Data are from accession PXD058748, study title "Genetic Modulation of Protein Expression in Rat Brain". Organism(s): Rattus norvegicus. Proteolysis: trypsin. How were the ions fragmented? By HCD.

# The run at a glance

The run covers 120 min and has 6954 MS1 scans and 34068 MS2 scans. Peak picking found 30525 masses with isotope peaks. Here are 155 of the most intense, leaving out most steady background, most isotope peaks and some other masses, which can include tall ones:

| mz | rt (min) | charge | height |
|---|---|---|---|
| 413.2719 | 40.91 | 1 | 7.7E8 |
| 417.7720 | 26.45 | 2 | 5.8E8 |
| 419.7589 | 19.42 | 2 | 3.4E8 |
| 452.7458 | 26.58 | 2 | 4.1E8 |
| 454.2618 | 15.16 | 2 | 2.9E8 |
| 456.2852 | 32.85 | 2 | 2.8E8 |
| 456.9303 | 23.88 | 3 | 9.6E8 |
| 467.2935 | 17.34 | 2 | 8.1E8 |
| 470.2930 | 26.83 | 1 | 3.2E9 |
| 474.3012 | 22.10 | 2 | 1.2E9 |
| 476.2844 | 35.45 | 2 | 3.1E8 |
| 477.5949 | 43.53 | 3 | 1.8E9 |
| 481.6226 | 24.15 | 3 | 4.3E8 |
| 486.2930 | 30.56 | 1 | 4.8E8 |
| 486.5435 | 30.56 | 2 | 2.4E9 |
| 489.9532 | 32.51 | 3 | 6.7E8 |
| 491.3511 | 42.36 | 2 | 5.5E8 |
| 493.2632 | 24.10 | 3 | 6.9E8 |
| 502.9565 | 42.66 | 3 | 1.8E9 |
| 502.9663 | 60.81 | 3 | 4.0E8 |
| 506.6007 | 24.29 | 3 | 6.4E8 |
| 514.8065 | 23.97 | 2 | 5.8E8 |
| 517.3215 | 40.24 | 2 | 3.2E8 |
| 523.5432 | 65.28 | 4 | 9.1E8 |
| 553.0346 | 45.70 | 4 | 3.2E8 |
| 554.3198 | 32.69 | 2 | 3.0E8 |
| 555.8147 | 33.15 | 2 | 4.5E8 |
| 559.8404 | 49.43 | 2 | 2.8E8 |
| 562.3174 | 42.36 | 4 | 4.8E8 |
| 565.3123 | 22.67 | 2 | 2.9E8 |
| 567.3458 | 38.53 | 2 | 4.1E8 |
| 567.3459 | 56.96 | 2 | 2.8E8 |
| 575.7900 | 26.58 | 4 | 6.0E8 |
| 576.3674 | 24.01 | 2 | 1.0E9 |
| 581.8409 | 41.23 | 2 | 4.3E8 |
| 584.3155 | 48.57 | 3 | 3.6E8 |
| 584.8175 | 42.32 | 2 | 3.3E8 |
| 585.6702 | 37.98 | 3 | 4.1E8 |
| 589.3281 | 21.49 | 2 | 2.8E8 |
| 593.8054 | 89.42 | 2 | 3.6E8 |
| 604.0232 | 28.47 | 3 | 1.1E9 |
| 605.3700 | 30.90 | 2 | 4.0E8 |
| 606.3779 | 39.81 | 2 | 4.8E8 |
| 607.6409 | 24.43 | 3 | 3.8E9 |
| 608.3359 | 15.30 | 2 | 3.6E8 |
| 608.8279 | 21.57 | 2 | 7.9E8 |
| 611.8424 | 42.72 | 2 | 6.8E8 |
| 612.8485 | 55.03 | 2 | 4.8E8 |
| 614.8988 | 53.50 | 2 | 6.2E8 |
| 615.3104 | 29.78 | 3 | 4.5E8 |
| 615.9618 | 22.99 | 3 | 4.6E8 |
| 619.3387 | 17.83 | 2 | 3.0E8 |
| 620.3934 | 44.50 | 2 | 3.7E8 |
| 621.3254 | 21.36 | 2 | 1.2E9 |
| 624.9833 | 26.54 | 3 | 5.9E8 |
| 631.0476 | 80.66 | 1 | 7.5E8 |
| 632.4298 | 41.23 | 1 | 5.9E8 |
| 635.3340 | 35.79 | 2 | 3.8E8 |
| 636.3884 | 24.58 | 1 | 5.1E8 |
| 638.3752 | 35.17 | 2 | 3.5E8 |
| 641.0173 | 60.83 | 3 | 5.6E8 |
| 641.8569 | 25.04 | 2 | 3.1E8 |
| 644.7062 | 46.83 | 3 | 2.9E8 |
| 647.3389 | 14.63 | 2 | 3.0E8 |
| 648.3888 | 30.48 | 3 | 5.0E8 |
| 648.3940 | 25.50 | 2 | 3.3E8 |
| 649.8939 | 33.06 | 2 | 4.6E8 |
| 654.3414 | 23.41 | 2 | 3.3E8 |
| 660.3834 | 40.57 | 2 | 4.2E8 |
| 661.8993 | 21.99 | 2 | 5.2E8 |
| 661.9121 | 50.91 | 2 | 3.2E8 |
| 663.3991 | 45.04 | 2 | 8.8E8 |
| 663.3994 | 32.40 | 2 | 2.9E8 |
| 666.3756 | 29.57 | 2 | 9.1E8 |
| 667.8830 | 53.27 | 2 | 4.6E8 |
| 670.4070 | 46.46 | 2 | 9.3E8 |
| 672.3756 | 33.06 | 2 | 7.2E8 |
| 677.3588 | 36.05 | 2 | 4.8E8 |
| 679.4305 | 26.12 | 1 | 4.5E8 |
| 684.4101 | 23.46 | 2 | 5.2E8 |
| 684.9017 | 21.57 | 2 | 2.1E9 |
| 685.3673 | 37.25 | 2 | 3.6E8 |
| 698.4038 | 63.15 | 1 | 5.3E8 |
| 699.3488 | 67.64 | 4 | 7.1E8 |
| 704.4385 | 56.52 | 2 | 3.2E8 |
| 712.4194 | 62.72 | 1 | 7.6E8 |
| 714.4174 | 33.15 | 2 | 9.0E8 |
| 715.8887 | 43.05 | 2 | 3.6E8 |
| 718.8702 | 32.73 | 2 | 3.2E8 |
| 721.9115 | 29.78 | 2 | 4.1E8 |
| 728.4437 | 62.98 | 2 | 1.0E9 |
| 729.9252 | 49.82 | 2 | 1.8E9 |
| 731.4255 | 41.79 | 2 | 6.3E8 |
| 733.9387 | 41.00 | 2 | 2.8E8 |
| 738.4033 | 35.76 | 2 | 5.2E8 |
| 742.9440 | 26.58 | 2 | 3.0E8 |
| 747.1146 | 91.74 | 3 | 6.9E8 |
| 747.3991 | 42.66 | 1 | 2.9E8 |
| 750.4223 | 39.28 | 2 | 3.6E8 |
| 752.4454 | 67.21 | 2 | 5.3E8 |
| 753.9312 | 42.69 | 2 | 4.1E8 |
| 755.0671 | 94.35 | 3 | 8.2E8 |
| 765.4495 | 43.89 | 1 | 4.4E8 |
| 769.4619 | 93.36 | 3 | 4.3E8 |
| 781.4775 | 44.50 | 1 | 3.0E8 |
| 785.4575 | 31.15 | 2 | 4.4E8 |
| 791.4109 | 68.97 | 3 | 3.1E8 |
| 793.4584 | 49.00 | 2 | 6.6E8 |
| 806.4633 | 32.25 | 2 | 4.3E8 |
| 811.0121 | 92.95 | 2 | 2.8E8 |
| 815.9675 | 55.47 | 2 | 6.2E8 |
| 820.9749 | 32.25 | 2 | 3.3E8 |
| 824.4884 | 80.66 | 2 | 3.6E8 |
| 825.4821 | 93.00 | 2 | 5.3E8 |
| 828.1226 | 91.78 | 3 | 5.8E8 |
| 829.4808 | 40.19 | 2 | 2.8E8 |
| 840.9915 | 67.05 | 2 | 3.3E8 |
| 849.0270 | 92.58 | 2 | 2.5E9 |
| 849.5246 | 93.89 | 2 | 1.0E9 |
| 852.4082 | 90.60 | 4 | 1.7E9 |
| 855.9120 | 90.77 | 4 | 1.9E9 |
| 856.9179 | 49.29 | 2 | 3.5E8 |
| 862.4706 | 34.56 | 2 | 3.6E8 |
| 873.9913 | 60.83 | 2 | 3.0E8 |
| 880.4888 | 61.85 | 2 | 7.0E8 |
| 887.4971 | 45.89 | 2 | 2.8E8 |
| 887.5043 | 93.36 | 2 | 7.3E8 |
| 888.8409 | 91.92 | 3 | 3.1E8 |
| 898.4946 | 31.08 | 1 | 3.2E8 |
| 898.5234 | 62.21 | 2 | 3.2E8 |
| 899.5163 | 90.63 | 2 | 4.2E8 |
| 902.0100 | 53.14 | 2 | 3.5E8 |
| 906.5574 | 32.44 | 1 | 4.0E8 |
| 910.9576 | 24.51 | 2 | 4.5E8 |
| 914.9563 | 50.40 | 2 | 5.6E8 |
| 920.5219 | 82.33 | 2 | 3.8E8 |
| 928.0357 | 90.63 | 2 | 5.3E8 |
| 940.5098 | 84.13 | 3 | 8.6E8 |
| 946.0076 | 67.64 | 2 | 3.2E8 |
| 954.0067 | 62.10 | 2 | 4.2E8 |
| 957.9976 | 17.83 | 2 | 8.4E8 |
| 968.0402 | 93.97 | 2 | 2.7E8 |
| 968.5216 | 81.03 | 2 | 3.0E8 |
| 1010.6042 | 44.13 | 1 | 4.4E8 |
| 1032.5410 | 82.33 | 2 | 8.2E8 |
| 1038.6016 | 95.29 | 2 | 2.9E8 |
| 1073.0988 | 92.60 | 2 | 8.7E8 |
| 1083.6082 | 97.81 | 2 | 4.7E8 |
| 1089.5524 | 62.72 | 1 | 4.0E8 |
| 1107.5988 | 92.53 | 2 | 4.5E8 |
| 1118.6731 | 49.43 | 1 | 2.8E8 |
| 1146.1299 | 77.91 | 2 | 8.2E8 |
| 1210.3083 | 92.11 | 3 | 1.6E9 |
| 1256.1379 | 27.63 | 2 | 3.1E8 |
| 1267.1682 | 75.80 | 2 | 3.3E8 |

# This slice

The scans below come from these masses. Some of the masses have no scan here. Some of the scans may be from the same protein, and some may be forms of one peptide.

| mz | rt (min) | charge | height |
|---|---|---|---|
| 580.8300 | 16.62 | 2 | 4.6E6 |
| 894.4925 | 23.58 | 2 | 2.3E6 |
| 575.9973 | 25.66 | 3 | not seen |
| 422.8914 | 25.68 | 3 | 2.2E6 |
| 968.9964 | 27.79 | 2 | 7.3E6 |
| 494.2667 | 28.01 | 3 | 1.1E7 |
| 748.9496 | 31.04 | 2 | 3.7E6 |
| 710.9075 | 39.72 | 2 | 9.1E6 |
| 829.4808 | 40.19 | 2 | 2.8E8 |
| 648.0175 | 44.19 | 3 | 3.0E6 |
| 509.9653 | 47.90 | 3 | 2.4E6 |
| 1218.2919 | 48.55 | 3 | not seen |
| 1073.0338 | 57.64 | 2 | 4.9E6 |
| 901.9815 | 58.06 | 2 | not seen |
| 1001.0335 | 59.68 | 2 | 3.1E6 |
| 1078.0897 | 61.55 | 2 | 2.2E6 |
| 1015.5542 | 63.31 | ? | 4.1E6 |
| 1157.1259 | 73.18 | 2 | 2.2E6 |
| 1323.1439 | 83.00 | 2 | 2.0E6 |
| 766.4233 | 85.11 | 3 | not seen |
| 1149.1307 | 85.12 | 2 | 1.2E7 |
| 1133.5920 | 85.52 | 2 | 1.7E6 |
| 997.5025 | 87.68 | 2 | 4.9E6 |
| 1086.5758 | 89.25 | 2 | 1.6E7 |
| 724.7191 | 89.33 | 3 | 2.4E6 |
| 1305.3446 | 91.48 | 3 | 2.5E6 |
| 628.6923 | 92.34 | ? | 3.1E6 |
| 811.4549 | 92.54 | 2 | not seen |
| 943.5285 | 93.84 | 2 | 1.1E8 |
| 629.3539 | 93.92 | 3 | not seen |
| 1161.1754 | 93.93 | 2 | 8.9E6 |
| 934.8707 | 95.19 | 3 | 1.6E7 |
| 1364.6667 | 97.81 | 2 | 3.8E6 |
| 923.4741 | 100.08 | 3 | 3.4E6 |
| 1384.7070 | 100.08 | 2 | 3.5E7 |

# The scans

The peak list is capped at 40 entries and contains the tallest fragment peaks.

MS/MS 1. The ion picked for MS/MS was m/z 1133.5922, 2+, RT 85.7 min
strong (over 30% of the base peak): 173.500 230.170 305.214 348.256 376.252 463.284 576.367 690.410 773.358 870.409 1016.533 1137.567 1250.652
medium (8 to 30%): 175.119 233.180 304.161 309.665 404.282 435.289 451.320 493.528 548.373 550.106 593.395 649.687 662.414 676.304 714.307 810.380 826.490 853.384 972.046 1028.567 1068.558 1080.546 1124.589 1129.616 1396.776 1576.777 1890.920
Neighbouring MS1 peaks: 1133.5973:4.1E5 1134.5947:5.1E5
Peptide call: [+304.2071]-ASLNPNDLGPLPPGWEER (confident, 99%)
Fragment assignments: y1 at 175.119, y2 at 304.161, tag ion at 305.214, a1 at 348.256, b1 at 376.252, a2 at 435.289, b2 at 463.284, a3 at 548.373, b3 at 576.367, a4 at 662.414, y5 at 676.304, b4 at 690.410, y6 at 773.358, y7-NH3 at 853.384, y7 at 870.409, b7 at 1016.533, y9 at 1080.546, p-H2O²⁺ at 1124.589, b8 at 1129.616, y10 at 1137.567, y11 at 1250.652, b11 at 1396.776, y14 at 1576.777, y17 at 1890.920

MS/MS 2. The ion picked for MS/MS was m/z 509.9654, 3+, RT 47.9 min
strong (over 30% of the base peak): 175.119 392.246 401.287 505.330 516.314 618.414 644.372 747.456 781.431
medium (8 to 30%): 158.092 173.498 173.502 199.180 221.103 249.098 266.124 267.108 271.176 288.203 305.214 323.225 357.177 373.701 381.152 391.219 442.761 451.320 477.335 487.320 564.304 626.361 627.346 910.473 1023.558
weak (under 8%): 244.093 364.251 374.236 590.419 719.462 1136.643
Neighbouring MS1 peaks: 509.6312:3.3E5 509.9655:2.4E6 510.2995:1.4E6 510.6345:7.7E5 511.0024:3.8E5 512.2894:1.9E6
Peptide call: [+304.2071]-SIIEHQDLLR (confident, 99%)
Fragment assignments: y1-NH3 at 158.092, y1 at 175.119, internal QD at 244.093, internal EH-H2O at 249.098, internal HQ at 266.124, internal EH at 267.108, y2-NH3 at 271.176, y2 at 288.203, tag ion at 305.214, internal QDL at 357.177, a1 at 364.251, internal HQD at 381.152, y6²⁺ at 391.219, b1 at 392.246, y3 at 401.287, b5²⁺ at 442.761, a2 at 477.335, b2-H2O at 487.320, b2 at 505.330, y4 at 516.314, b7²⁺ at 564.304, a3 at 590.419, b3 at 618.414, y5-H2O at 626.361, y5-NH3 at 627.346, y5 at 644.372, a4 at 719.462, b4 at 747.456, y6 at 781.431, y7 at 910.473, y8 at 1023.558, y9 at 1136.643

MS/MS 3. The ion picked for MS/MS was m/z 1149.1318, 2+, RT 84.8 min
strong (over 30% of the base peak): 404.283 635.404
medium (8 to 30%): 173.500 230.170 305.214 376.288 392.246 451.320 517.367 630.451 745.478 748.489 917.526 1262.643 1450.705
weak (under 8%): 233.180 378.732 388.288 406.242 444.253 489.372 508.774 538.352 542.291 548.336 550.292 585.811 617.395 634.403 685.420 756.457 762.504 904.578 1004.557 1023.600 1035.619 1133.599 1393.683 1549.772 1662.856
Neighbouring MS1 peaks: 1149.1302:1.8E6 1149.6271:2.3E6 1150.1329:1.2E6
Peptide call: [+304.2071]-VILDGDSEEMGVIPSK[+304.2071] (confident, 99%)
Fragment assignments: tag ion at 305.214, a1 at 376.288, b1 at 404.283, y1 at 451.320, a2 at 489.372, b2 at 517.367, y2 at 538.352, y3-H2O at 617.395, b3 at 630.451, y3 at 635.404, b4 at 745.478, y4 at 748.489, y6 at 904.578, b6 at 917.526, b7 at 1004.557, y7 at 1035.619, b8 at 1133.599, b9 at 1262.643, b10 at 1393.683, b11 at 1450.705, b12 at 1549.772, b13 at 1662.856

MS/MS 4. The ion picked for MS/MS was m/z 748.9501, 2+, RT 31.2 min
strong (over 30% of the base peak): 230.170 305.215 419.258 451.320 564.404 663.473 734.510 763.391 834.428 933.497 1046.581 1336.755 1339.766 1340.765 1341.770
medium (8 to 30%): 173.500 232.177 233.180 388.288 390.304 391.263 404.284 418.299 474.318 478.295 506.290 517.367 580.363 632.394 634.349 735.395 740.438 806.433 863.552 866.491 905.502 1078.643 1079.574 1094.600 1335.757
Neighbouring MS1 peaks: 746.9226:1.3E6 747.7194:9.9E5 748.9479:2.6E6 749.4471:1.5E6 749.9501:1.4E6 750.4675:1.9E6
Peptide call: [+304.2071]-NSQEAVLK[+304.2071] (confident, 99%)
Fragment assignments: tag ion at 305.215, a1 at 391.263, b1 at 419.258, y1 at 451.320, a2 at 478.295, b2 at 506.290, y2 at 564.404, b3 at 634.349, y3 at 663.473, y4 at 734.510, a4 at 735.395, p-NH3²⁺ at 740.438, b4 at 763.391, a5 at 806.433, b5 at 834.428, y5 at 863.552, a6 at 905.502, b6 at 933.497, b7 at 1046.581, y7 at 1078.643

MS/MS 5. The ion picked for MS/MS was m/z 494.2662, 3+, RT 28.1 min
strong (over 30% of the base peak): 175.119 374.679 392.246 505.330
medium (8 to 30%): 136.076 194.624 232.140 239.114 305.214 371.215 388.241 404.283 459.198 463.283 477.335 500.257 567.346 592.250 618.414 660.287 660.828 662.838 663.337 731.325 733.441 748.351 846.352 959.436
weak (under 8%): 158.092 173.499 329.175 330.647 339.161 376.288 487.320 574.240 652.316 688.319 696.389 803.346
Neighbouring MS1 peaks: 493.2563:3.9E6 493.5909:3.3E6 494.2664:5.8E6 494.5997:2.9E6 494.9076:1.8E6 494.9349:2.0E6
Peptide call: [+304.2071]-SLLDAC[+57.0215]EGRR (confident, 99%)
Fragment assignments: y1-NH3 at 158.092, y1 at 175.119, y3²⁺ at 194.624, tag ion at 305.214, y5-NH3²⁺ at 330.647, y5²⁺ at 339.161, y3-NH3 at 371.215, y6²⁺ at 374.679, y3 at 388.241, b1 at 392.246, a2 at 477.335, b2-H2O at 487.320, y4-NH3 at 500.257, b2 at 505.330, b3 at 618.414, y5-NH3 at 660.287, y6-NH3 at 731.325, b4 at 733.441, y6 at 748.351, y7-NH3 at 846.352, y8-NH3 at 959.436

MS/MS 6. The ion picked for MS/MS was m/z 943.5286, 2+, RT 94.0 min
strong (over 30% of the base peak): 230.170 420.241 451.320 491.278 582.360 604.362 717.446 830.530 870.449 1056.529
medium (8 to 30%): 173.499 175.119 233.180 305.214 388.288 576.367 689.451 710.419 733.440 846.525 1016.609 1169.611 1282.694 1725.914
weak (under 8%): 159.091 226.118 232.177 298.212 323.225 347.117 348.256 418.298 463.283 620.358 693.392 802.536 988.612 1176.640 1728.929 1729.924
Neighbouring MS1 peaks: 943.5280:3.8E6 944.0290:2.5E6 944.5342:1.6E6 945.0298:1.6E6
Peptide call: [+304.2071]-DALLLWC[+57.0215]QMK[+304.2071] (confident, 99%)
Fragment assignments: imm(W) at 159.091, internal ALL at 298.212, tag ion at 305.214, internal WC[+57.0215] at 347.117, b1 at 420.241, y1 at 451.320, a2 at 463.283, b2 at 491.278, a3 at 576.367, y2 at 582.360, b3 at 604.362, a4 at 689.451, y3-NH3 at 693.392, y3 at 710.419, b4 at 717.446, a5 at 802.536, b5 at 830.530, y4 at 870.449, a6 at 988.612, b6 at 1016.609, y5 at 1056.529, y6 at 1169.611, b7 at 1176.640, y7 at 1282.694

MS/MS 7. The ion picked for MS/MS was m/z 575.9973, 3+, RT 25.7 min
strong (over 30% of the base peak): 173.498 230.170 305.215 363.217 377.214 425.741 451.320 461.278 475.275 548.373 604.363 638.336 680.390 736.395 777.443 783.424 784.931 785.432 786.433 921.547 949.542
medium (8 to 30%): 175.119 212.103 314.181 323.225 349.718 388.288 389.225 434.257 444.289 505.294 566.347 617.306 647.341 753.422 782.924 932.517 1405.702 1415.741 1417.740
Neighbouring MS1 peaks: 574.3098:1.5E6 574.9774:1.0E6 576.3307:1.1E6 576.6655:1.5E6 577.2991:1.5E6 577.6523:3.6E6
Peptide call: [+304.2071]-RYEPVPNDK[+304.2071] (confident, 99%)
Fragment assignments: tag ion at 305.215, b3²⁺ at 377.214, y4²⁺ at 389.225, b4²⁺ at 425.741, y1 at 451.320, b5²⁺ at 475.275, y2 at 566.347, b8²⁺ at 638.336, y3 at 680.390, b3-NH3 at 736.395, b3 at 753.422, y4 at 777.443, a5 at 921.547, b5-NH3 at 932.517, b5 at 949.542

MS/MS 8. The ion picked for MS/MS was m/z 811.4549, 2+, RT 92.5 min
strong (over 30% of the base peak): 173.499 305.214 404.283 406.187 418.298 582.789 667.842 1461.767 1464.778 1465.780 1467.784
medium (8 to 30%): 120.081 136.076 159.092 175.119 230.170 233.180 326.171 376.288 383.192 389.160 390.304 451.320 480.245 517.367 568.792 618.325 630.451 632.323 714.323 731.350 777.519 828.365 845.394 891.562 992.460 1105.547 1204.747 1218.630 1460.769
Peptide call: [+304.2071]-VILFNPLDAC[+57.0215]R (confident, 99%)
Fragment assignments: imm(F) at 120.081, y1 at 175.119, tag ion at 305.214, internal PLD at 326.171, a1 at 376.288, y3-NH3 at 389.160, b1 at 404.283, y3 at 406.187, b2 at 517.367, b3 at 630.451, y6-NH3 at 714.323, y6 at 731.350, b4 at 777.519, y7-NH3 at 828.365, y7 at 845.394, b5 at 891.562, y8 at 992.460, y9 at 1105.547, y10 at 1218.630

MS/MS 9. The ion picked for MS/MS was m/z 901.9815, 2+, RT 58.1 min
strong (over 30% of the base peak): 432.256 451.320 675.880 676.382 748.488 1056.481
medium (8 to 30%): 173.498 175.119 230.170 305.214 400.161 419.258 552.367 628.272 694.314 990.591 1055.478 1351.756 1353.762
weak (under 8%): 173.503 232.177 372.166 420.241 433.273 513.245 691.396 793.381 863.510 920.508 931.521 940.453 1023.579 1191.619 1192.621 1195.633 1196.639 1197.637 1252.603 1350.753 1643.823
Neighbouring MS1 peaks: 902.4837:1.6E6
Peptide call: [+304.2071]-NC[+57.0215]DVFDPVTK[+304.2071] (confident, 99%)
Fragment assignments: tag ion at 305.214, b1 at 419.258, y5²⁺ at 432.256, y1 at 451.320, y2 at 552.367, b3 at 694.314, y4 at 748.488, b4 at 793.381, y5 at 863.510, b5 at 940.453, b6 at 1055.478, b6+i at 1056.481

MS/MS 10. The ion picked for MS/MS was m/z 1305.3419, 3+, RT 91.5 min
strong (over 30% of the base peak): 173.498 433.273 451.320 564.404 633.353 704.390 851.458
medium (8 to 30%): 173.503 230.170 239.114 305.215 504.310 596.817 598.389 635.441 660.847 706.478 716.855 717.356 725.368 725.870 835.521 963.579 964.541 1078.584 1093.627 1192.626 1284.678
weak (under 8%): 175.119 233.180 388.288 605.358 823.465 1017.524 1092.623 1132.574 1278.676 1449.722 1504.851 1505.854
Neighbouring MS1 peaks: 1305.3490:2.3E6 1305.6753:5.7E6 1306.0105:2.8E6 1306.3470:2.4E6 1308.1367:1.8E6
Peptide call: [+304.2071]-QAEAFLNNQEYVLAHTEM[+15.9949]PTTLEGAEAAIK[+304.2071] (confident, 99%)
Fragment assignments: internal HT at 239.114, tag ion at 305.215, b1 at 433.273, y1 at 451.320, b2 at 504.310, y2 at 564.404, a3 at 605.358, b3 at 633.353, y3 at 635.441, b4 at 704.390, y4 at 706.478, a5 at 823.465, y5 at 835.521, b5 at 851.458, y7 at 963.579, b6 at 964.541, b7 at 1078.584, y8 at 1092.623, y8+i at 1093.627, b8 at 1192.626, b10 at 1449.722, y12 at 1504.851, y12+i at 1505.854

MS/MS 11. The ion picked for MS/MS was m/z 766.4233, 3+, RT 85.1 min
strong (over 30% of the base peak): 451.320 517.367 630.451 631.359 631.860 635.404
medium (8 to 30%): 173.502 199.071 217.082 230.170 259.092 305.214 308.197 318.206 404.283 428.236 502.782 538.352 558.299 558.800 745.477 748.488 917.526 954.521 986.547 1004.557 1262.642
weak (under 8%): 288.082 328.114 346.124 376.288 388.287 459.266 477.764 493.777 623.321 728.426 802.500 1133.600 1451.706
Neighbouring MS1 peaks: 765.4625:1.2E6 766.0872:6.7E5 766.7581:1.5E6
Same neutral mass as scan 3, in a different charge state and at about the same time. Recurring here: that scan's b6, b7, b8, b9, y1, y2, y3 and y4.
Peptide call: [+304.2071]-VILDGDSEEMGVIPSK[+304.2071] (confident, 99%)
Fragment assignments: internal SE-H2O at 199.071, internal SE at 217.082, internal EE at 259.092, internal DGD at 288.082, tag ion at 305.214, y3²⁺ at 318.206, internal SEE-H2O at 328.114, internal SEE at 346.124, a1 at 376.288, b1 at 404.283, y1 at 451.320, b2 at 517.367, y2 at 538.352, b3 at 630.451, y3 at 635.404, b4 at 745.477, y4 at 748.488, b5 at 802.500, b6 at 917.526, b7-H2O at 986.547, b7 at 1004.557, b8 at 1133.600, b9 at 1262.642

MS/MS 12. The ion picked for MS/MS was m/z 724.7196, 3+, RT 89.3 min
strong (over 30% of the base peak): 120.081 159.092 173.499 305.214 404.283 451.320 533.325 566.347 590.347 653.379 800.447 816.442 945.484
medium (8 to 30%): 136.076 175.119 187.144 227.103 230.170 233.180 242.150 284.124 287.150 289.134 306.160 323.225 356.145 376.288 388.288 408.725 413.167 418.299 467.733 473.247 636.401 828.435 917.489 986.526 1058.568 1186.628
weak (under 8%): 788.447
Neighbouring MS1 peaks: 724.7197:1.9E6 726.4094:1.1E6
Peptide call: [+304.2071]-VEGPEEIQWFSDK[+304.2071] (confident, 99%)
Fragment assignments: imm(F) at 120.081, imm(W) at 159.092, internal PE at 227.103, internal IQ at 242.150, internal EGP at 284.124, tag ion at 305.214, internal PEE at 356.145, a1 at 376.288, b1 at 404.283, internal EGPE at 413.167, y1 at 451.320, b2 at 533.325, y2 at 566.347, b3 at 590.347, y3 at 653.379, a5 at 788.447, y4 at 800.447, b5 at 816.442, a6 at 917.489, b6 at 945.484, y5 at 986.526, b7 at 1058.568, b8 at 1186.628

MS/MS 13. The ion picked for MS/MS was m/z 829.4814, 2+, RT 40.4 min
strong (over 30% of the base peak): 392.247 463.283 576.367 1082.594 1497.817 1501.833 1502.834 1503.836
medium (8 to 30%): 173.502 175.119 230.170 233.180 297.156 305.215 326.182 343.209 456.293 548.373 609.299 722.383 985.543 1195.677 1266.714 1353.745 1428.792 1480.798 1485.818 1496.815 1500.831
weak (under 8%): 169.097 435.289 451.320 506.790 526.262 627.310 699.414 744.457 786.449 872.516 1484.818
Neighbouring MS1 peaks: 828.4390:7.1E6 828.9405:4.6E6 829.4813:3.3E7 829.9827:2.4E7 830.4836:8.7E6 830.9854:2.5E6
Peptide call: [+304.2071]-SALPAQSAATLPAR (confident, 99%)
Fragment assignments: internal PA at 169.097, y1 at 175.119, internal PAQ at 297.156, tag ion at 305.215, y3-NH3 at 326.182, y3 at 343.209, b1 at 392.247, a2 at 435.289, y4 at 456.293, b2 at 463.283, internal PAQSAA at 526.262, a3 at 548.373, b3 at 576.367, y7 at 699.414, b5 at 744.457, y8 at 786.449, b6 at 872.516, y10 at 985.543, y11 at 1082.594, y12 at 1195.677, y13 at 1266.714

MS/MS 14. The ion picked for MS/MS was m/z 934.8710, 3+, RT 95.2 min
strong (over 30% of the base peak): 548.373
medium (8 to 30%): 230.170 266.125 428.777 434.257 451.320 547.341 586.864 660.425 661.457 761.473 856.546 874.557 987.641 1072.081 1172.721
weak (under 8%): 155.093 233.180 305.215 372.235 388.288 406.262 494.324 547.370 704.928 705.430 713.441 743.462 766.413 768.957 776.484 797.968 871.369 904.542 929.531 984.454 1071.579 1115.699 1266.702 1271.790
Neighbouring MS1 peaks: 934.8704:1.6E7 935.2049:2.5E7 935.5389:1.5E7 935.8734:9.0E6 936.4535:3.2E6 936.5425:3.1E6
Peptide call: [+304.2071]-EILTLLQGVHQGTGFQDIPK[+304.2071] (confident, 99%)
Fragment assignments: internal HQ at 266.125, tag ion at 305.215, a1 at 406.262, b1 at 434.257, y1 at 451.320, b2 at 547.341, y2 at 548.373, b3 at 660.425, y3 at 661.457, b10²⁺ at 704.928, b10²⁺+i at 705.430, b4-H2O at 743.462, b4 at 761.473, y11²⁺ at 766.413, b11²⁺ at 768.957, y4 at 776.484, b5-H2O at 856.546, b5 at 874.557, y5 at 904.542, b6 at 987.641, b17²⁺ at 1071.579, b17²⁺+i at 1072.081, b7 at 1115.699, b8 at 1172.721, y9 at 1266.702, b9 at 1271.790

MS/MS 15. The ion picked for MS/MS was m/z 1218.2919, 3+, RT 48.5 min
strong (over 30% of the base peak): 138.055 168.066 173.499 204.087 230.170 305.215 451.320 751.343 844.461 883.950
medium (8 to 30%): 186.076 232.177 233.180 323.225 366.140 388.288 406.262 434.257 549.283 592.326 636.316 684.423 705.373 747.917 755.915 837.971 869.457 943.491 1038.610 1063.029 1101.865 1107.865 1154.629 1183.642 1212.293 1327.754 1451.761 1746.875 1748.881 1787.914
Peptide call: [+304.2071]-ESDDK[+304.2071]PEIEDVGSDEEEEEK[+304.2071]K[+304.2071] (fairly confident, 90%)
Fragment assignments: tag ion at 305.215, a1 at 406.262, b1 at 434.257, y1 at 451.320, b5²⁺ at 592.326, b3 at 636.316, b7²⁺ at 705.373, b4 at 751.343, y7-H2O²⁺ at 755.915, b10²⁺ at 883.950, b14²⁺ at 1063.029, b5 at 1183.642, p-H2O³⁺ at 1212.293, y17²⁺ at 1451.761, b10-H2O at 1748.881, y10 at 1787.914

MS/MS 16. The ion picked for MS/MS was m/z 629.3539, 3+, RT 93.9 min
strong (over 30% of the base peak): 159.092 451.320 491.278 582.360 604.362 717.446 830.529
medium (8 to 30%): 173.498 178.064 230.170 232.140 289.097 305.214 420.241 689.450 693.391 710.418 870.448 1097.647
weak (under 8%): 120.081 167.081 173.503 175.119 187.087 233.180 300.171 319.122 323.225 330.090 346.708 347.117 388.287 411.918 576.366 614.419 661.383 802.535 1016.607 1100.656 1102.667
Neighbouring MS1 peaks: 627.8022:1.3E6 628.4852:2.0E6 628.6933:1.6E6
Same neutral mass as scan 6, in a different charge state and at about the same time. Recurring here: scan 6's b3, b4, b5, b6, y1, y2, y3 and y4.
Peptide call: [+304.2071]-DALLLWC[+57.0215]QMK[+304.2071] (confident, 99%)
Fragment assignments: imm(W) at 159.092, internal C[+57.0215]Q at 289.097, internal LW at 300.171, tag ion at 305.214, internal WC[+57.0215]-CO at 319.122, internal WC[+57.0215] at 347.117, b1 at 420.241, y1 at 451.320, b2 at 491.278, a3 at 576.366, y2 at 582.360, b3 at 604.362, a4 at 689.450, y3-NH3 at 693.391, y3 at 710.418, b4 at 717.446, a5 at 802.535, b5 at 830.529, y4 at 870.448, b6 at 1016.607

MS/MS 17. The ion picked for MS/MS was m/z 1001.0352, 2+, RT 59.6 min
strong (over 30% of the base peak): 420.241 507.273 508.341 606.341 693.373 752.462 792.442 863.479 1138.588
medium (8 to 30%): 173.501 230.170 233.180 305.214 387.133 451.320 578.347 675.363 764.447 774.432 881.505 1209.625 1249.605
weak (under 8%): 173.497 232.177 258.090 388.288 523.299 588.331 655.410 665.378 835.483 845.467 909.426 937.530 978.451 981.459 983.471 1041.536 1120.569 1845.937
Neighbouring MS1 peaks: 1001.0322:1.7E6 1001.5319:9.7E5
Peptide call: [+304.2071]-DSVSVAPC[+57.0215]EPFGK[+304.2071] (confident, 99%)
Fragment assignments: internal PC[+57.0215] at 258.090, tag ion at 305.214, internal PC[+57.0215]E at 387.133, b1 at 420.241, y1 at 451.320, b2 at 507.273, y2 at 508.341, a3 at 578.347, b3-H2O at 588.331, b3 at 606.341, y3 at 655.410, a4 at 665.378, b4-H2O at 675.363, b4 at 693.373, y4 at 752.462, a5 at 764.447, b5-H2O at 774.432, b5 at 792.442, a6 at 835.483, b6-H2O at 845.467, b6 at 863.479, y5 at 881.505, y6 at 1041.536, b8 at 1120.569, y7 at 1138.588, y8 at 1209.625, b9 at 1249.605

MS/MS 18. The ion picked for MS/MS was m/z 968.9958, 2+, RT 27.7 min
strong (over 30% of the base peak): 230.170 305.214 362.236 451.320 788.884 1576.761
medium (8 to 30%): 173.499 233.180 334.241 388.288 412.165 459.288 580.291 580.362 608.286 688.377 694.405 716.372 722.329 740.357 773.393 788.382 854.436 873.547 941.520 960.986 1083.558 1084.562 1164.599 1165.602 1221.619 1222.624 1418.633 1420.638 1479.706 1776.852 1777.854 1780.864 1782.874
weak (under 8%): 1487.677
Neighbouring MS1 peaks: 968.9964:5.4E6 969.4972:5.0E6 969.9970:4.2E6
Peptide call: [+304.2071]-GPPC[+57.0215]GPVNC[+57.0215]NEK[+304.2071] (confident, 99%)
Fragment assignments: tag ion at 305.214, a1 at 334.241, b1 at 362.236, internal PPC[+57.0215]G at 412.165, y1 at 451.320, b2 at 459.288, y2 at 580.362, internal PPC[+57.0215]GPV at 608.286, a4 at 688.377, y3 at 694.405, b4 at 716.372, b5 at 773.393, y11²⁺ at 788.382, y4 at 854.436, b8 at 1083.558, b8+i at 1084.562, y7 at 1164.599, y8 at 1221.619

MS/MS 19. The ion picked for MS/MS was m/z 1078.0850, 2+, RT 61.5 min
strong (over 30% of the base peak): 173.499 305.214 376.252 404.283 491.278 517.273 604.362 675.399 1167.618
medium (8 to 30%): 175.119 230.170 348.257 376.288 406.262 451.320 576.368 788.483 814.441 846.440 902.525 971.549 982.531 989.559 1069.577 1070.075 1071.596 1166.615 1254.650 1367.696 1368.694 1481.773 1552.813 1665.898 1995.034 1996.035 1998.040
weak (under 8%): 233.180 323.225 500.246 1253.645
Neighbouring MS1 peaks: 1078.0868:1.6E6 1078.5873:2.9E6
Peptide call: [+304.2071]-ADIALNSPSPAPSLPSASR (confident, 99%)
Fragment assignments: y1 at 175.119, tag ion at 305.214, a1 at 348.257, b1 at 376.252, b2 at 491.278, y5-NH3 at 500.246, y5 at 517.273, a3 at 576.368, b3 at 604.362, b4 at 675.399, b5 at 788.483, y8 at 814.441, b6 at 902.525, b7-H2O at 971.549, y10 at 982.531, b7 at 989.559, y12 at 1166.615, y12+i at 1167.618, y13 at 1253.645, y14 at 1367.696

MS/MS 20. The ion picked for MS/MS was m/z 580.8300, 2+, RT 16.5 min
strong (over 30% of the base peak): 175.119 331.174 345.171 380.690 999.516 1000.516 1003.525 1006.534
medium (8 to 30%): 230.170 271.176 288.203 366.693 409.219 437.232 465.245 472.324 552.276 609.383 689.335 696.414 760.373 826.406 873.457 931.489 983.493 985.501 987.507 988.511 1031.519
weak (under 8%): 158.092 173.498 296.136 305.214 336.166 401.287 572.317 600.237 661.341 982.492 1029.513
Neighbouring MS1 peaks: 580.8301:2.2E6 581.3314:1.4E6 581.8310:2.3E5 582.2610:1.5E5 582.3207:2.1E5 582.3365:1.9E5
Peptide call: [+304.2071]-C[+57.0215]SHALIR (confident, 99%)
Fragment assignments: y1-NH3 at 158.092, y1 at 175.119, y2-NH3 at 271.176, y2 at 288.203, internal SHA at 296.136, tag ion at 305.214, b4²⁺ at 380.690, y3 at 401.287, internal SHAL at 409.219, b5²⁺ at 437.232, b1 at 465.245, y4 at 472.324, b2 at 552.276, p-NH3²⁺ at 572.317, y5 at 609.383, a3 at 661.341, b3 at 689.335, y6 at 696.414, b4 at 760.373, b5 at 873.457

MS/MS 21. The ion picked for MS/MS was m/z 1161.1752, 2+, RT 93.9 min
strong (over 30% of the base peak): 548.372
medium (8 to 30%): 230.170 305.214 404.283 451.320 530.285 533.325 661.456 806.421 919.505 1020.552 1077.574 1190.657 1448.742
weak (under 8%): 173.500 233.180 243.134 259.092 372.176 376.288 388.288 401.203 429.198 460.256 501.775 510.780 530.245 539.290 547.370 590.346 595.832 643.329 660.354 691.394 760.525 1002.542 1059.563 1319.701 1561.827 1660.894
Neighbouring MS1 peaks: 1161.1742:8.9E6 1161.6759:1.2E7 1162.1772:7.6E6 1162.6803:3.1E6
Peptide call: [+304.2071]-VEGTDITGIEEIVIPK[+304.2071] (confident, 99%)
Fragment assignments: internal IE at 243.134, internal EE at 259.092, tag ion at 305.214, internal IEE at 372.176, a1 at 376.288, internal TGIE at 401.203, b1 at 404.283, internal GIEE at 429.198, y1 at 451.320, b2 at 533.325, y2 at 548.372, b3 at 590.346, y3 at 661.456, b4 at 691.394, y4 at 760.525, b5 at 806.421, b6 at 919.505, b7-H2O at 1002.542, b7 at 1020.552, b8-H2O at 1059.563, b8 at 1077.574, b9 at 1190.657, b10 at 1319.701, b11 at 1448.742, b12 at 1561.827, b13 at 1660.894

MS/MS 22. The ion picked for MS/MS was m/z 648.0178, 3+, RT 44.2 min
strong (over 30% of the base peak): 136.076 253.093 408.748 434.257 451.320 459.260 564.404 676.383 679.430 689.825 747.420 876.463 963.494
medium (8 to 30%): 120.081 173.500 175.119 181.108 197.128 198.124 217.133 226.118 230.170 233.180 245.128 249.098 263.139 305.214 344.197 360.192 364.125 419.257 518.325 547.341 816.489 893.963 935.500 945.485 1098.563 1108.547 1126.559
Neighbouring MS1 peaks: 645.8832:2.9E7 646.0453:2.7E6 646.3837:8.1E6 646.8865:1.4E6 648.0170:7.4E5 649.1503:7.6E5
Peptide call: [+304.2071]-ELEAESYHDIK[+304.2071] (confident, 99%)
Fragment assignments: imm(Y) at 136.076, internal HD at 253.093, tag ion at 305.214, y4²⁺ at 408.748, b1 at 434.257, y1 at 451.320, b2 at 547.341, y2 at 564.404, b3 at 676.383, y3 at 679.430, b9²⁺ at 689.825, b4 at 747.420, y4 at 816.489, b5 at 876.463, a6 at 935.500, b6-H2O at 945.485, b6 at 963.494, a7 at 1098.563, b7-H2O at 1108.547, b7 at 1126.559

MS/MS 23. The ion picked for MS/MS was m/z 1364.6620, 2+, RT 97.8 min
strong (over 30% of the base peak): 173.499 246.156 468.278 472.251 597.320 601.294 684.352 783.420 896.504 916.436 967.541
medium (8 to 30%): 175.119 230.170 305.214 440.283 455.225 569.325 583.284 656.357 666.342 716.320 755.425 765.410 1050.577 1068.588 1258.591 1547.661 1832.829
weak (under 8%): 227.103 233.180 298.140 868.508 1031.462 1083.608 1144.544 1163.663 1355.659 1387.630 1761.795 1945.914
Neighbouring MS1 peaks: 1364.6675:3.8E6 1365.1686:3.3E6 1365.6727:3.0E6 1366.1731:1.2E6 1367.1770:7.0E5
Peptide call: [+304.2071]-YESVIATLC[+57.0215]ENLDSLDEPEAR (confident, 99%)
Fragment assignments: y1 at 175.119, internal EP at 227.103, y2 at 246.156, internal PEA at 298.140, tag ion at 305.214, a1 at 440.283, y4-NH3 at 455.225, b1 at 468.278, y4 at 472.251, a2 at 569.325, y5-H2O at 583.284, b2 at 597.320, y5 at 601.294, a3 at 656.357, b3-H2O at 666.342, b3 at 684.352, y6 at 716.320, a4 at 755.425, b4-H2O at 765.410, b4 at 783.420, a5 at 868.508, b5 at 896.504, y8 at 916.436, b6 at 967.541, y9 at 1031.462, b7-H2O at 1050.577, b7 at 1068.588, y10 at 1144.544, b8-H2O at 1163.663, y11 at 1258.591, p-H2O²⁺ at 1355.659, y12 at 1387.630, y13 at 1547.661, y15 at 1761.795, y16 at 1832.829, y17 at 1945.914

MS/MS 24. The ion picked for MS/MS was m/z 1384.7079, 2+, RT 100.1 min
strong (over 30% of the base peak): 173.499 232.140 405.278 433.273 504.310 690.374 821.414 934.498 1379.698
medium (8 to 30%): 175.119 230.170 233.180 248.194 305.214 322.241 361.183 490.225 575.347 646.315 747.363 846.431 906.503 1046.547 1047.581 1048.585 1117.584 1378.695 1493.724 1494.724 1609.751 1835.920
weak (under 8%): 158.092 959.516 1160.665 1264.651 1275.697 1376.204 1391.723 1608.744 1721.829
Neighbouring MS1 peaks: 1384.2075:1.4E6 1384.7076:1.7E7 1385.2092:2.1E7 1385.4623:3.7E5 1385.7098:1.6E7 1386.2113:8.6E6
Peptide call: [+304.2071]-QAADMILLDDNFASIVTGVEEGR (confident, 99%)
Fragment assignments: y1-NH3 at 158.092, y1 at 175.119, y2 at 232.140, tag ion at 305.214, y3 at 361.183, a1 at 405.278, b1 at 433.273, y4 at 490.225, b2 at 504.310, b3 at 575.347, y6 at 646.315, b4 at 690.374, y7 at 747.363, b5 at 821.414, y8 at 846.431, a6 at 906.503, b6 at 934.498, y9 at 959.516, y10 at 1046.547, b7 at 1047.581, b7+i at 1048.585, y11 at 1117.584, b8 at 1160.665, y12 at 1264.651, b9 at 1275.697, p-NH3²⁺ at 1376.204, y13 at 1378.695, y13+i at 1379.698, y14 at 1493.724, y15 at 1608.744, y15+i at 1609.751, y16 at 1721.829

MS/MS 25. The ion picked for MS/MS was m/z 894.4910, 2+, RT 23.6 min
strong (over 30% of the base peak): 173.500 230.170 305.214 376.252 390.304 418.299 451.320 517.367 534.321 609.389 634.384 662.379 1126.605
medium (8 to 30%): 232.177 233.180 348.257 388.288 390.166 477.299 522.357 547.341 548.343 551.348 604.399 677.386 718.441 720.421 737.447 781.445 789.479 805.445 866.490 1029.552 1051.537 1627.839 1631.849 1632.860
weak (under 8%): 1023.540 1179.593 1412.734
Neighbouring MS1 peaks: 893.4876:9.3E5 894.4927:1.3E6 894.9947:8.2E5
Peptide call: [+304.2071]-ATGQPYEQSAK[+304.2071] (confident, 99%)
Fragment assignments: tag ion at 305.214, a1 at 348.257, b1 at 376.252, internal PYE at 390.166, y1 at 451.320, b2 at 477.299, y2 at 522.357, b3 at 534.321, y3 at 609.389, a4 at 634.384, b4 at 662.379, y4-NH3 at 720.421, y4 at 737.447, y5 at 866.490, a7 at 1023.540, y6 at 1029.552, b7 at 1051.537, y7 at 1126.605, b8 at 1179.593, y10 at 1412.734

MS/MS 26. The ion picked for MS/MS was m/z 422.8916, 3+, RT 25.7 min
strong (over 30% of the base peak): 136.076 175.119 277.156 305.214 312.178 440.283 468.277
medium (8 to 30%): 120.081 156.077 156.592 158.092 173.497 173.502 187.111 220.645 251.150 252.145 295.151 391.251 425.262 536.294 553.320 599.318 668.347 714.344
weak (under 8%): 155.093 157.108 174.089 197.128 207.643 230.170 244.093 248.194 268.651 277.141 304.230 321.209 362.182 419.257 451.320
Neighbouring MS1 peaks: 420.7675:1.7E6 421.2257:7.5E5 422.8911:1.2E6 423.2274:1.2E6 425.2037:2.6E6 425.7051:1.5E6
Peptide call: [+304.2071]-YMDQLHR (confident, 99%)
Fragment assignments: imm(Y) at 136.076, y2²⁺ at 156.592, y1-H2O at 157.108, y1-NH3 at 158.092, y1 at 175.119, internal DQ at 244.093, internal LH at 251.150, y4-NH3²⁺ at 268.651, y2-NH3 at 295.151, tag ion at 305.214, y2 at 312.178, y3 at 425.262, a1 at 440.283, b1 at 468.277, y4-NH3 at 536.294, y4 at 553.320, b2 at 599.318, y5 at 668.347, b3 at 714.344

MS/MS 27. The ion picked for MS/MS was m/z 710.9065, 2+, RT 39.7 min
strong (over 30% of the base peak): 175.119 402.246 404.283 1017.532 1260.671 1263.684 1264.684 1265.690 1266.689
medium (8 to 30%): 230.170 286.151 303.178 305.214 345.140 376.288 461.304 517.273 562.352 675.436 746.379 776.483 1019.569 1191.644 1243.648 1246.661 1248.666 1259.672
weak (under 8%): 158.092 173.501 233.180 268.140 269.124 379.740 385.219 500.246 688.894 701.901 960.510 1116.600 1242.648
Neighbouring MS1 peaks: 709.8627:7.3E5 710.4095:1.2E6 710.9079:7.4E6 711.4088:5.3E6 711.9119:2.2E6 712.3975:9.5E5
Peptide call: [+304.2071]-VGTLTQDVQR (confident, 99%)
Fragment assignments: y1-NH3 at 158.092, y1 at 175.119, y2-NH3 at 286.151, y2 at 303.178, tag ion at 305.214, internal TQD at 345.140, a1 at 376.288, y3-NH3 at 385.219, y3 at 402.246, b1 at 404.283, b2 at 461.304, y4-NH3 at 500.246, y4 at 517.273, b3 at 562.352, b4 at 675.436, p-H2O²⁺ at 701.901, y6 at 746.379, b5 at 776.483, y8 at 960.510, y9 at 1017.532, b7 at 1019.569

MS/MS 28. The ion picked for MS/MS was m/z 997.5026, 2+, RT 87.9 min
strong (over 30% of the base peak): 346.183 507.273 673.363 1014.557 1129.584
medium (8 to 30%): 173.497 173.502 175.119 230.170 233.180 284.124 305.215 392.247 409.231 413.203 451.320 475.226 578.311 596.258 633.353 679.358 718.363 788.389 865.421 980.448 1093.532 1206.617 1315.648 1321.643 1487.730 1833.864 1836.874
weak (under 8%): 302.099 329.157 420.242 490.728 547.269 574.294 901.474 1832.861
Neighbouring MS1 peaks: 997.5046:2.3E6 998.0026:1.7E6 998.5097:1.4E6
Peptide call: [+304.2071]-SDATADDLIDVVEGNR (confident, 99%)
Fragment assignments: y1 at 175.119, internal ADD at 302.099, tag ion at 305.215, y3-NH3 at 329.157, y3 at 346.183, b1 at 392.247, y4 at 475.226, b2 at 507.273, y5 at 574.294, b3 at 578.311, y6 at 673.363, b4 at 679.358, y7 at 788.389, b6 at 865.421, y8 at 901.474, b7 at 980.448, y9 at 1014.557, b8 at 1093.532, y10 at 1129.584, b9 at 1206.617, y12 at 1315.648, b10 at 1321.643, y14 at 1487.730

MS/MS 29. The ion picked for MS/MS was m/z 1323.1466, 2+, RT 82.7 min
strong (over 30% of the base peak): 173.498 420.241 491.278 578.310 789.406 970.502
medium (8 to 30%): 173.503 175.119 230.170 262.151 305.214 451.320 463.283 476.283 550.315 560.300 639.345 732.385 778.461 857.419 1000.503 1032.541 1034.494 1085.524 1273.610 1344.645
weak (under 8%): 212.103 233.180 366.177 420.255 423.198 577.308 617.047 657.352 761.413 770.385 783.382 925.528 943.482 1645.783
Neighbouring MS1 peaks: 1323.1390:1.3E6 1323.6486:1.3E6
Peptide call: [+304.2071]-DASPGGPGGPGFASTDISMYTLSR (confident, 99%)
Fragment assignments: y1 at 175.119, internal PGG at 212.103, y2 at 262.151, tag ion at 305.214, internal PGGPG at 366.177, b1 at 420.241, internal PGGPGG at 423.198, a2 at 463.283, y4 at 476.283, b2 at 491.278, a3 at 550.315, b3-H2O at 560.300, b3 at 578.310, y5 at 639.345, b4-H2O at 657.352, b5 at 732.385, a6 at 761.413, y6 at 770.385, b6 at 789.406, y7 at 857.419, b8 at 943.482, y8 at 970.502, b9 at 1000.503, y21²⁺ at 1034.494, y9 at 1085.524, y11 at 1273.610, y12 at 1344.645, y15 at 1645.783

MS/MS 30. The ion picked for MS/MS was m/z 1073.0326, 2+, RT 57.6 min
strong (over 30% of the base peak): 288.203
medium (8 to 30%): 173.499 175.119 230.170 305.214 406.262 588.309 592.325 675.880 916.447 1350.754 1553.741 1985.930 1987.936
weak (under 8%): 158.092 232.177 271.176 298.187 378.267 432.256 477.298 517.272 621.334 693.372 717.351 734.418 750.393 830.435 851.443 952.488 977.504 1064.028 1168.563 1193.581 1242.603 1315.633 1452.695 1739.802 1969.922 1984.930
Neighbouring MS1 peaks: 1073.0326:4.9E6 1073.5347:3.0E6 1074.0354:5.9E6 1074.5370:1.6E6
Peptide call: [+304.2071]-TADTGTTSEFIEAGGDIR (confident, 99%)
Fragment assignments: y1-NH3 at 158.092, y1 at 175.119, y2-NH3 at 271.176, y2 at 288.203, tag ion at 305.214, a1 at 378.267, b1 at 406.262, b2 at 477.298, y5 at 517.272, y6 at 588.309, b3 at 592.325, b4 at 693.372, y7 at 717.351, b5 at 750.393, y8 at 830.435, b6 at 851.443, b7 at 952.488, y9 at 977.504, p-H2O²⁺ at 1064.028, b9 at 1168.563, y11 at 1193.581, b10 at 1315.633, y14 at 1452.695, y15 at 1553.741, y17 at 1739.802

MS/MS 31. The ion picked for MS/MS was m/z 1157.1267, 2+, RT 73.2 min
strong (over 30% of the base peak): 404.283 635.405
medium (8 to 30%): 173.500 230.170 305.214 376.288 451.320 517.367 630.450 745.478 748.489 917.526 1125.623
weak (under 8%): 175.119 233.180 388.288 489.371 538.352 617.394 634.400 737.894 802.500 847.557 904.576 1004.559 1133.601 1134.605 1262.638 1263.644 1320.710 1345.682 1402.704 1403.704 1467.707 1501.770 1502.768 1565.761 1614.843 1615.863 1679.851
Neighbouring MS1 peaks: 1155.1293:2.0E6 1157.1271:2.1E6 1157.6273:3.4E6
Compared with scan 3, this peptide measures about 15.99 Da heavier. Shared peaks include that scan's b7, b8, b9, y1, y2, y3, y4 and y6. Moved by the same mass: scan 3's b12 to 1565.761.
Peptide call: [+304.2071]-VILDGDSEEM[+15.9949]GVIPSK[+304.2071] (confident, 99%)
Fragment assignments: tag ion at 305.214, a1 at 376.288, b1 at 404.283, y1 at 451.320, a2 at 489.371, b2 at 517.367, y2 at 538.352, y3-H2O at 617.394, b3 at 630.450, y3 at 635.405, b4 at 745.478, y4 at 748.489, b5 at 802.500, y5 at 847.557, y6 at 904.576, b6 at 917.526, b7 at 1004.559, b8 at 1133.601, b9 at 1262.638, b9+i at 1263.644, b10-CH4SO at 1345.682, b11-CH4SO at 1402.704, b11-CH4SO+i at 1403.704, b12-CH4SO at 1501.770, b12-CH4SO+i at 1502.768, b12 at 1565.761, b13-CH4SO at 1614.843

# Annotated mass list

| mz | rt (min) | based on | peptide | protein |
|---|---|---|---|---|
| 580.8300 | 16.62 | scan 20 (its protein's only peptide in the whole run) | [+304.2071]-C[+57.0215]SHALIR | Ddah2 (rests on one peptide) |
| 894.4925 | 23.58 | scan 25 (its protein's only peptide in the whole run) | [+304.2071]-ATGQPYEQSAK[+304.2071] | Gak (rests on one peptide) |
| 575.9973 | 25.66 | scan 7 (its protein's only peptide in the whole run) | [+304.2071]-RYEPVPNDK[+304.2071] | Shfl (rests on one peptide) |
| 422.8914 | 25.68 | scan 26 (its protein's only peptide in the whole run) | [+304.2071]-YMDQLHR | Usp12 (rests on one peptide) |
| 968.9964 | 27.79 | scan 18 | [+304.2071]-GPPC[+57.0215]GPVNC[+57.0215]NEK[+304.2071] | Psme1 |
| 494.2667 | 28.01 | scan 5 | [+304.2071]-SLLDAC[+57.0215]EGRR | Sptbn1 |
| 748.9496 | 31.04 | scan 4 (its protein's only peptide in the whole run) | [+304.2071]-NSQEAVLK[+304.2071] | Fer (rests on one peptide) |
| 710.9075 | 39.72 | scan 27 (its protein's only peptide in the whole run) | [+304.2071]-VGTLTQDVQR | Gabbr2 (rests on one peptide) |
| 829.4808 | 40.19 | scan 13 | [+304.2071]-SALPAQSAATLPAR | Sptbn1 |
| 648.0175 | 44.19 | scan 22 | [+304.2071]-ELEAESYHDIK[+304.2071] | Sptbn1 |
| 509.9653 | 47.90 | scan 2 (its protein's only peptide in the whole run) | [+304.2071]-SIIEHQDLLR | Smcr8 (rests on one peptide) |
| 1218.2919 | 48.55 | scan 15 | [+304.2071]-ESDDK[+304.2071]PEIEDVGSDEEEEEK[+304.2071]K[+304.2071] | Hsp90aa1 |
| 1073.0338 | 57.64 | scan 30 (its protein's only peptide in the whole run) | [+304.2071]-TADTGTTSEFIEAGGDIR | Fga (rests on one peptide) |
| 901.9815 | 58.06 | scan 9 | [+304.2071]-NC[+57.0215]DVFDPVTK[+304.2071] | Ivns1abp |
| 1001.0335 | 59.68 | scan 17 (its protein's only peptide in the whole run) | [+304.2071]-DSVSVAPC[+57.0215]EPFGK[+304.2071] | Snap47 (rests on one peptide) |
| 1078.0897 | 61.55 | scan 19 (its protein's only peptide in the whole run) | [+304.2071]-ADIALNSPSPAPSLPSASR | Rab11fip5 (rests on one peptide) |
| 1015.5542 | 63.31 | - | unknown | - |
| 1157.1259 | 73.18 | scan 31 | [+304.2071]-VILDGDSEEM[+15.9949]GVIPSK[+304.2071] | Dlg2 |
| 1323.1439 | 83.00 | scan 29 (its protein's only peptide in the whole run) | [+304.2071]-DASPGGPGGPGFASTDISMYTLSR | Cacng8 (rests on one peptide) |
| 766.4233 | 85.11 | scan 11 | [+304.2071]-VILDGDSEEMGVIPSK[+304.2071] | Dlg2 |
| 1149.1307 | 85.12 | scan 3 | [+304.2071]-VILDGDSEEMGVIPSK[+304.2071] | Dlg2 |
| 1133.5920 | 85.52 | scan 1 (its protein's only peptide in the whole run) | [+304.2071]-ASLNPNDLGPLPPGWEER | Nedd4l (rests on one peptide) |
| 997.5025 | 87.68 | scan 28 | [+304.2071]-SDATADDLIDVVEGNR | Drg1 |
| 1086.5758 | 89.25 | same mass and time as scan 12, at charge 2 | [+304.2071]-VEGPEEIQWFSDK[+304.2071] | Clybl |
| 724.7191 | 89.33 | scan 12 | [+304.2071]-VEGPEEIQWFSDK[+304.2071] | Clybl |
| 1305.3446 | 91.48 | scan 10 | [+304.2071]-QAEAFLNNQEYVLAHTEM[+15.9949]PTTLEGAEAAIK[+304.2071] | Sptbn1 |
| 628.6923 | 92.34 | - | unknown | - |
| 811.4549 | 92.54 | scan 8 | [+304.2071]-VILFNPLDAC[+57.0215]R | Ston2 |
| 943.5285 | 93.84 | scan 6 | [+304.2071]-DALLLWC[+57.0215]QMK[+304.2071] | Sptbn1 |
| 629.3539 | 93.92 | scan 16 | [+304.2071]-DALLLWC[+57.0215]QMK[+304.2071] | Sptbn1 |
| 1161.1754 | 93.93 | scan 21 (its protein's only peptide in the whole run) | [+304.2071]-VEGTDITGIEEIVIPK[+304.2071] | Ptcd3 (rests on one peptide) |
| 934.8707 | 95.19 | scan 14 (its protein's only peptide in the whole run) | [+304.2071]-EILTLLQGVHQGTGFQDIPK[+304.2071] | Tsn (rests on one peptide) |
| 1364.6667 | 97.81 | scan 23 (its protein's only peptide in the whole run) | [+304.2071]-YESVIATLC[+57.0215]ENLDSLDEPEAR | Ap1b1 (rests on one peptide) |
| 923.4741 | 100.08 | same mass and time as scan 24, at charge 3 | [+304.2071]-QAADMILLDDNFASIVTGVEEGR | Atp1a2 (or a close relative) |
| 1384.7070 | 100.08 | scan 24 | [+304.2071]-QAADMILLDDNFASIVTGVEEGR | Atp1a2 (or a close relative) |

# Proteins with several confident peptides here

- Scans 5, 6, 10, 13, 16 and 22: 5 peptides of Spectrin beta chain (Sptbn1, A6JQC5). These scans cover residues 177-186, 487-497, 1180-1209, 1895-1904 and 2177-2190 of its 2363 residues.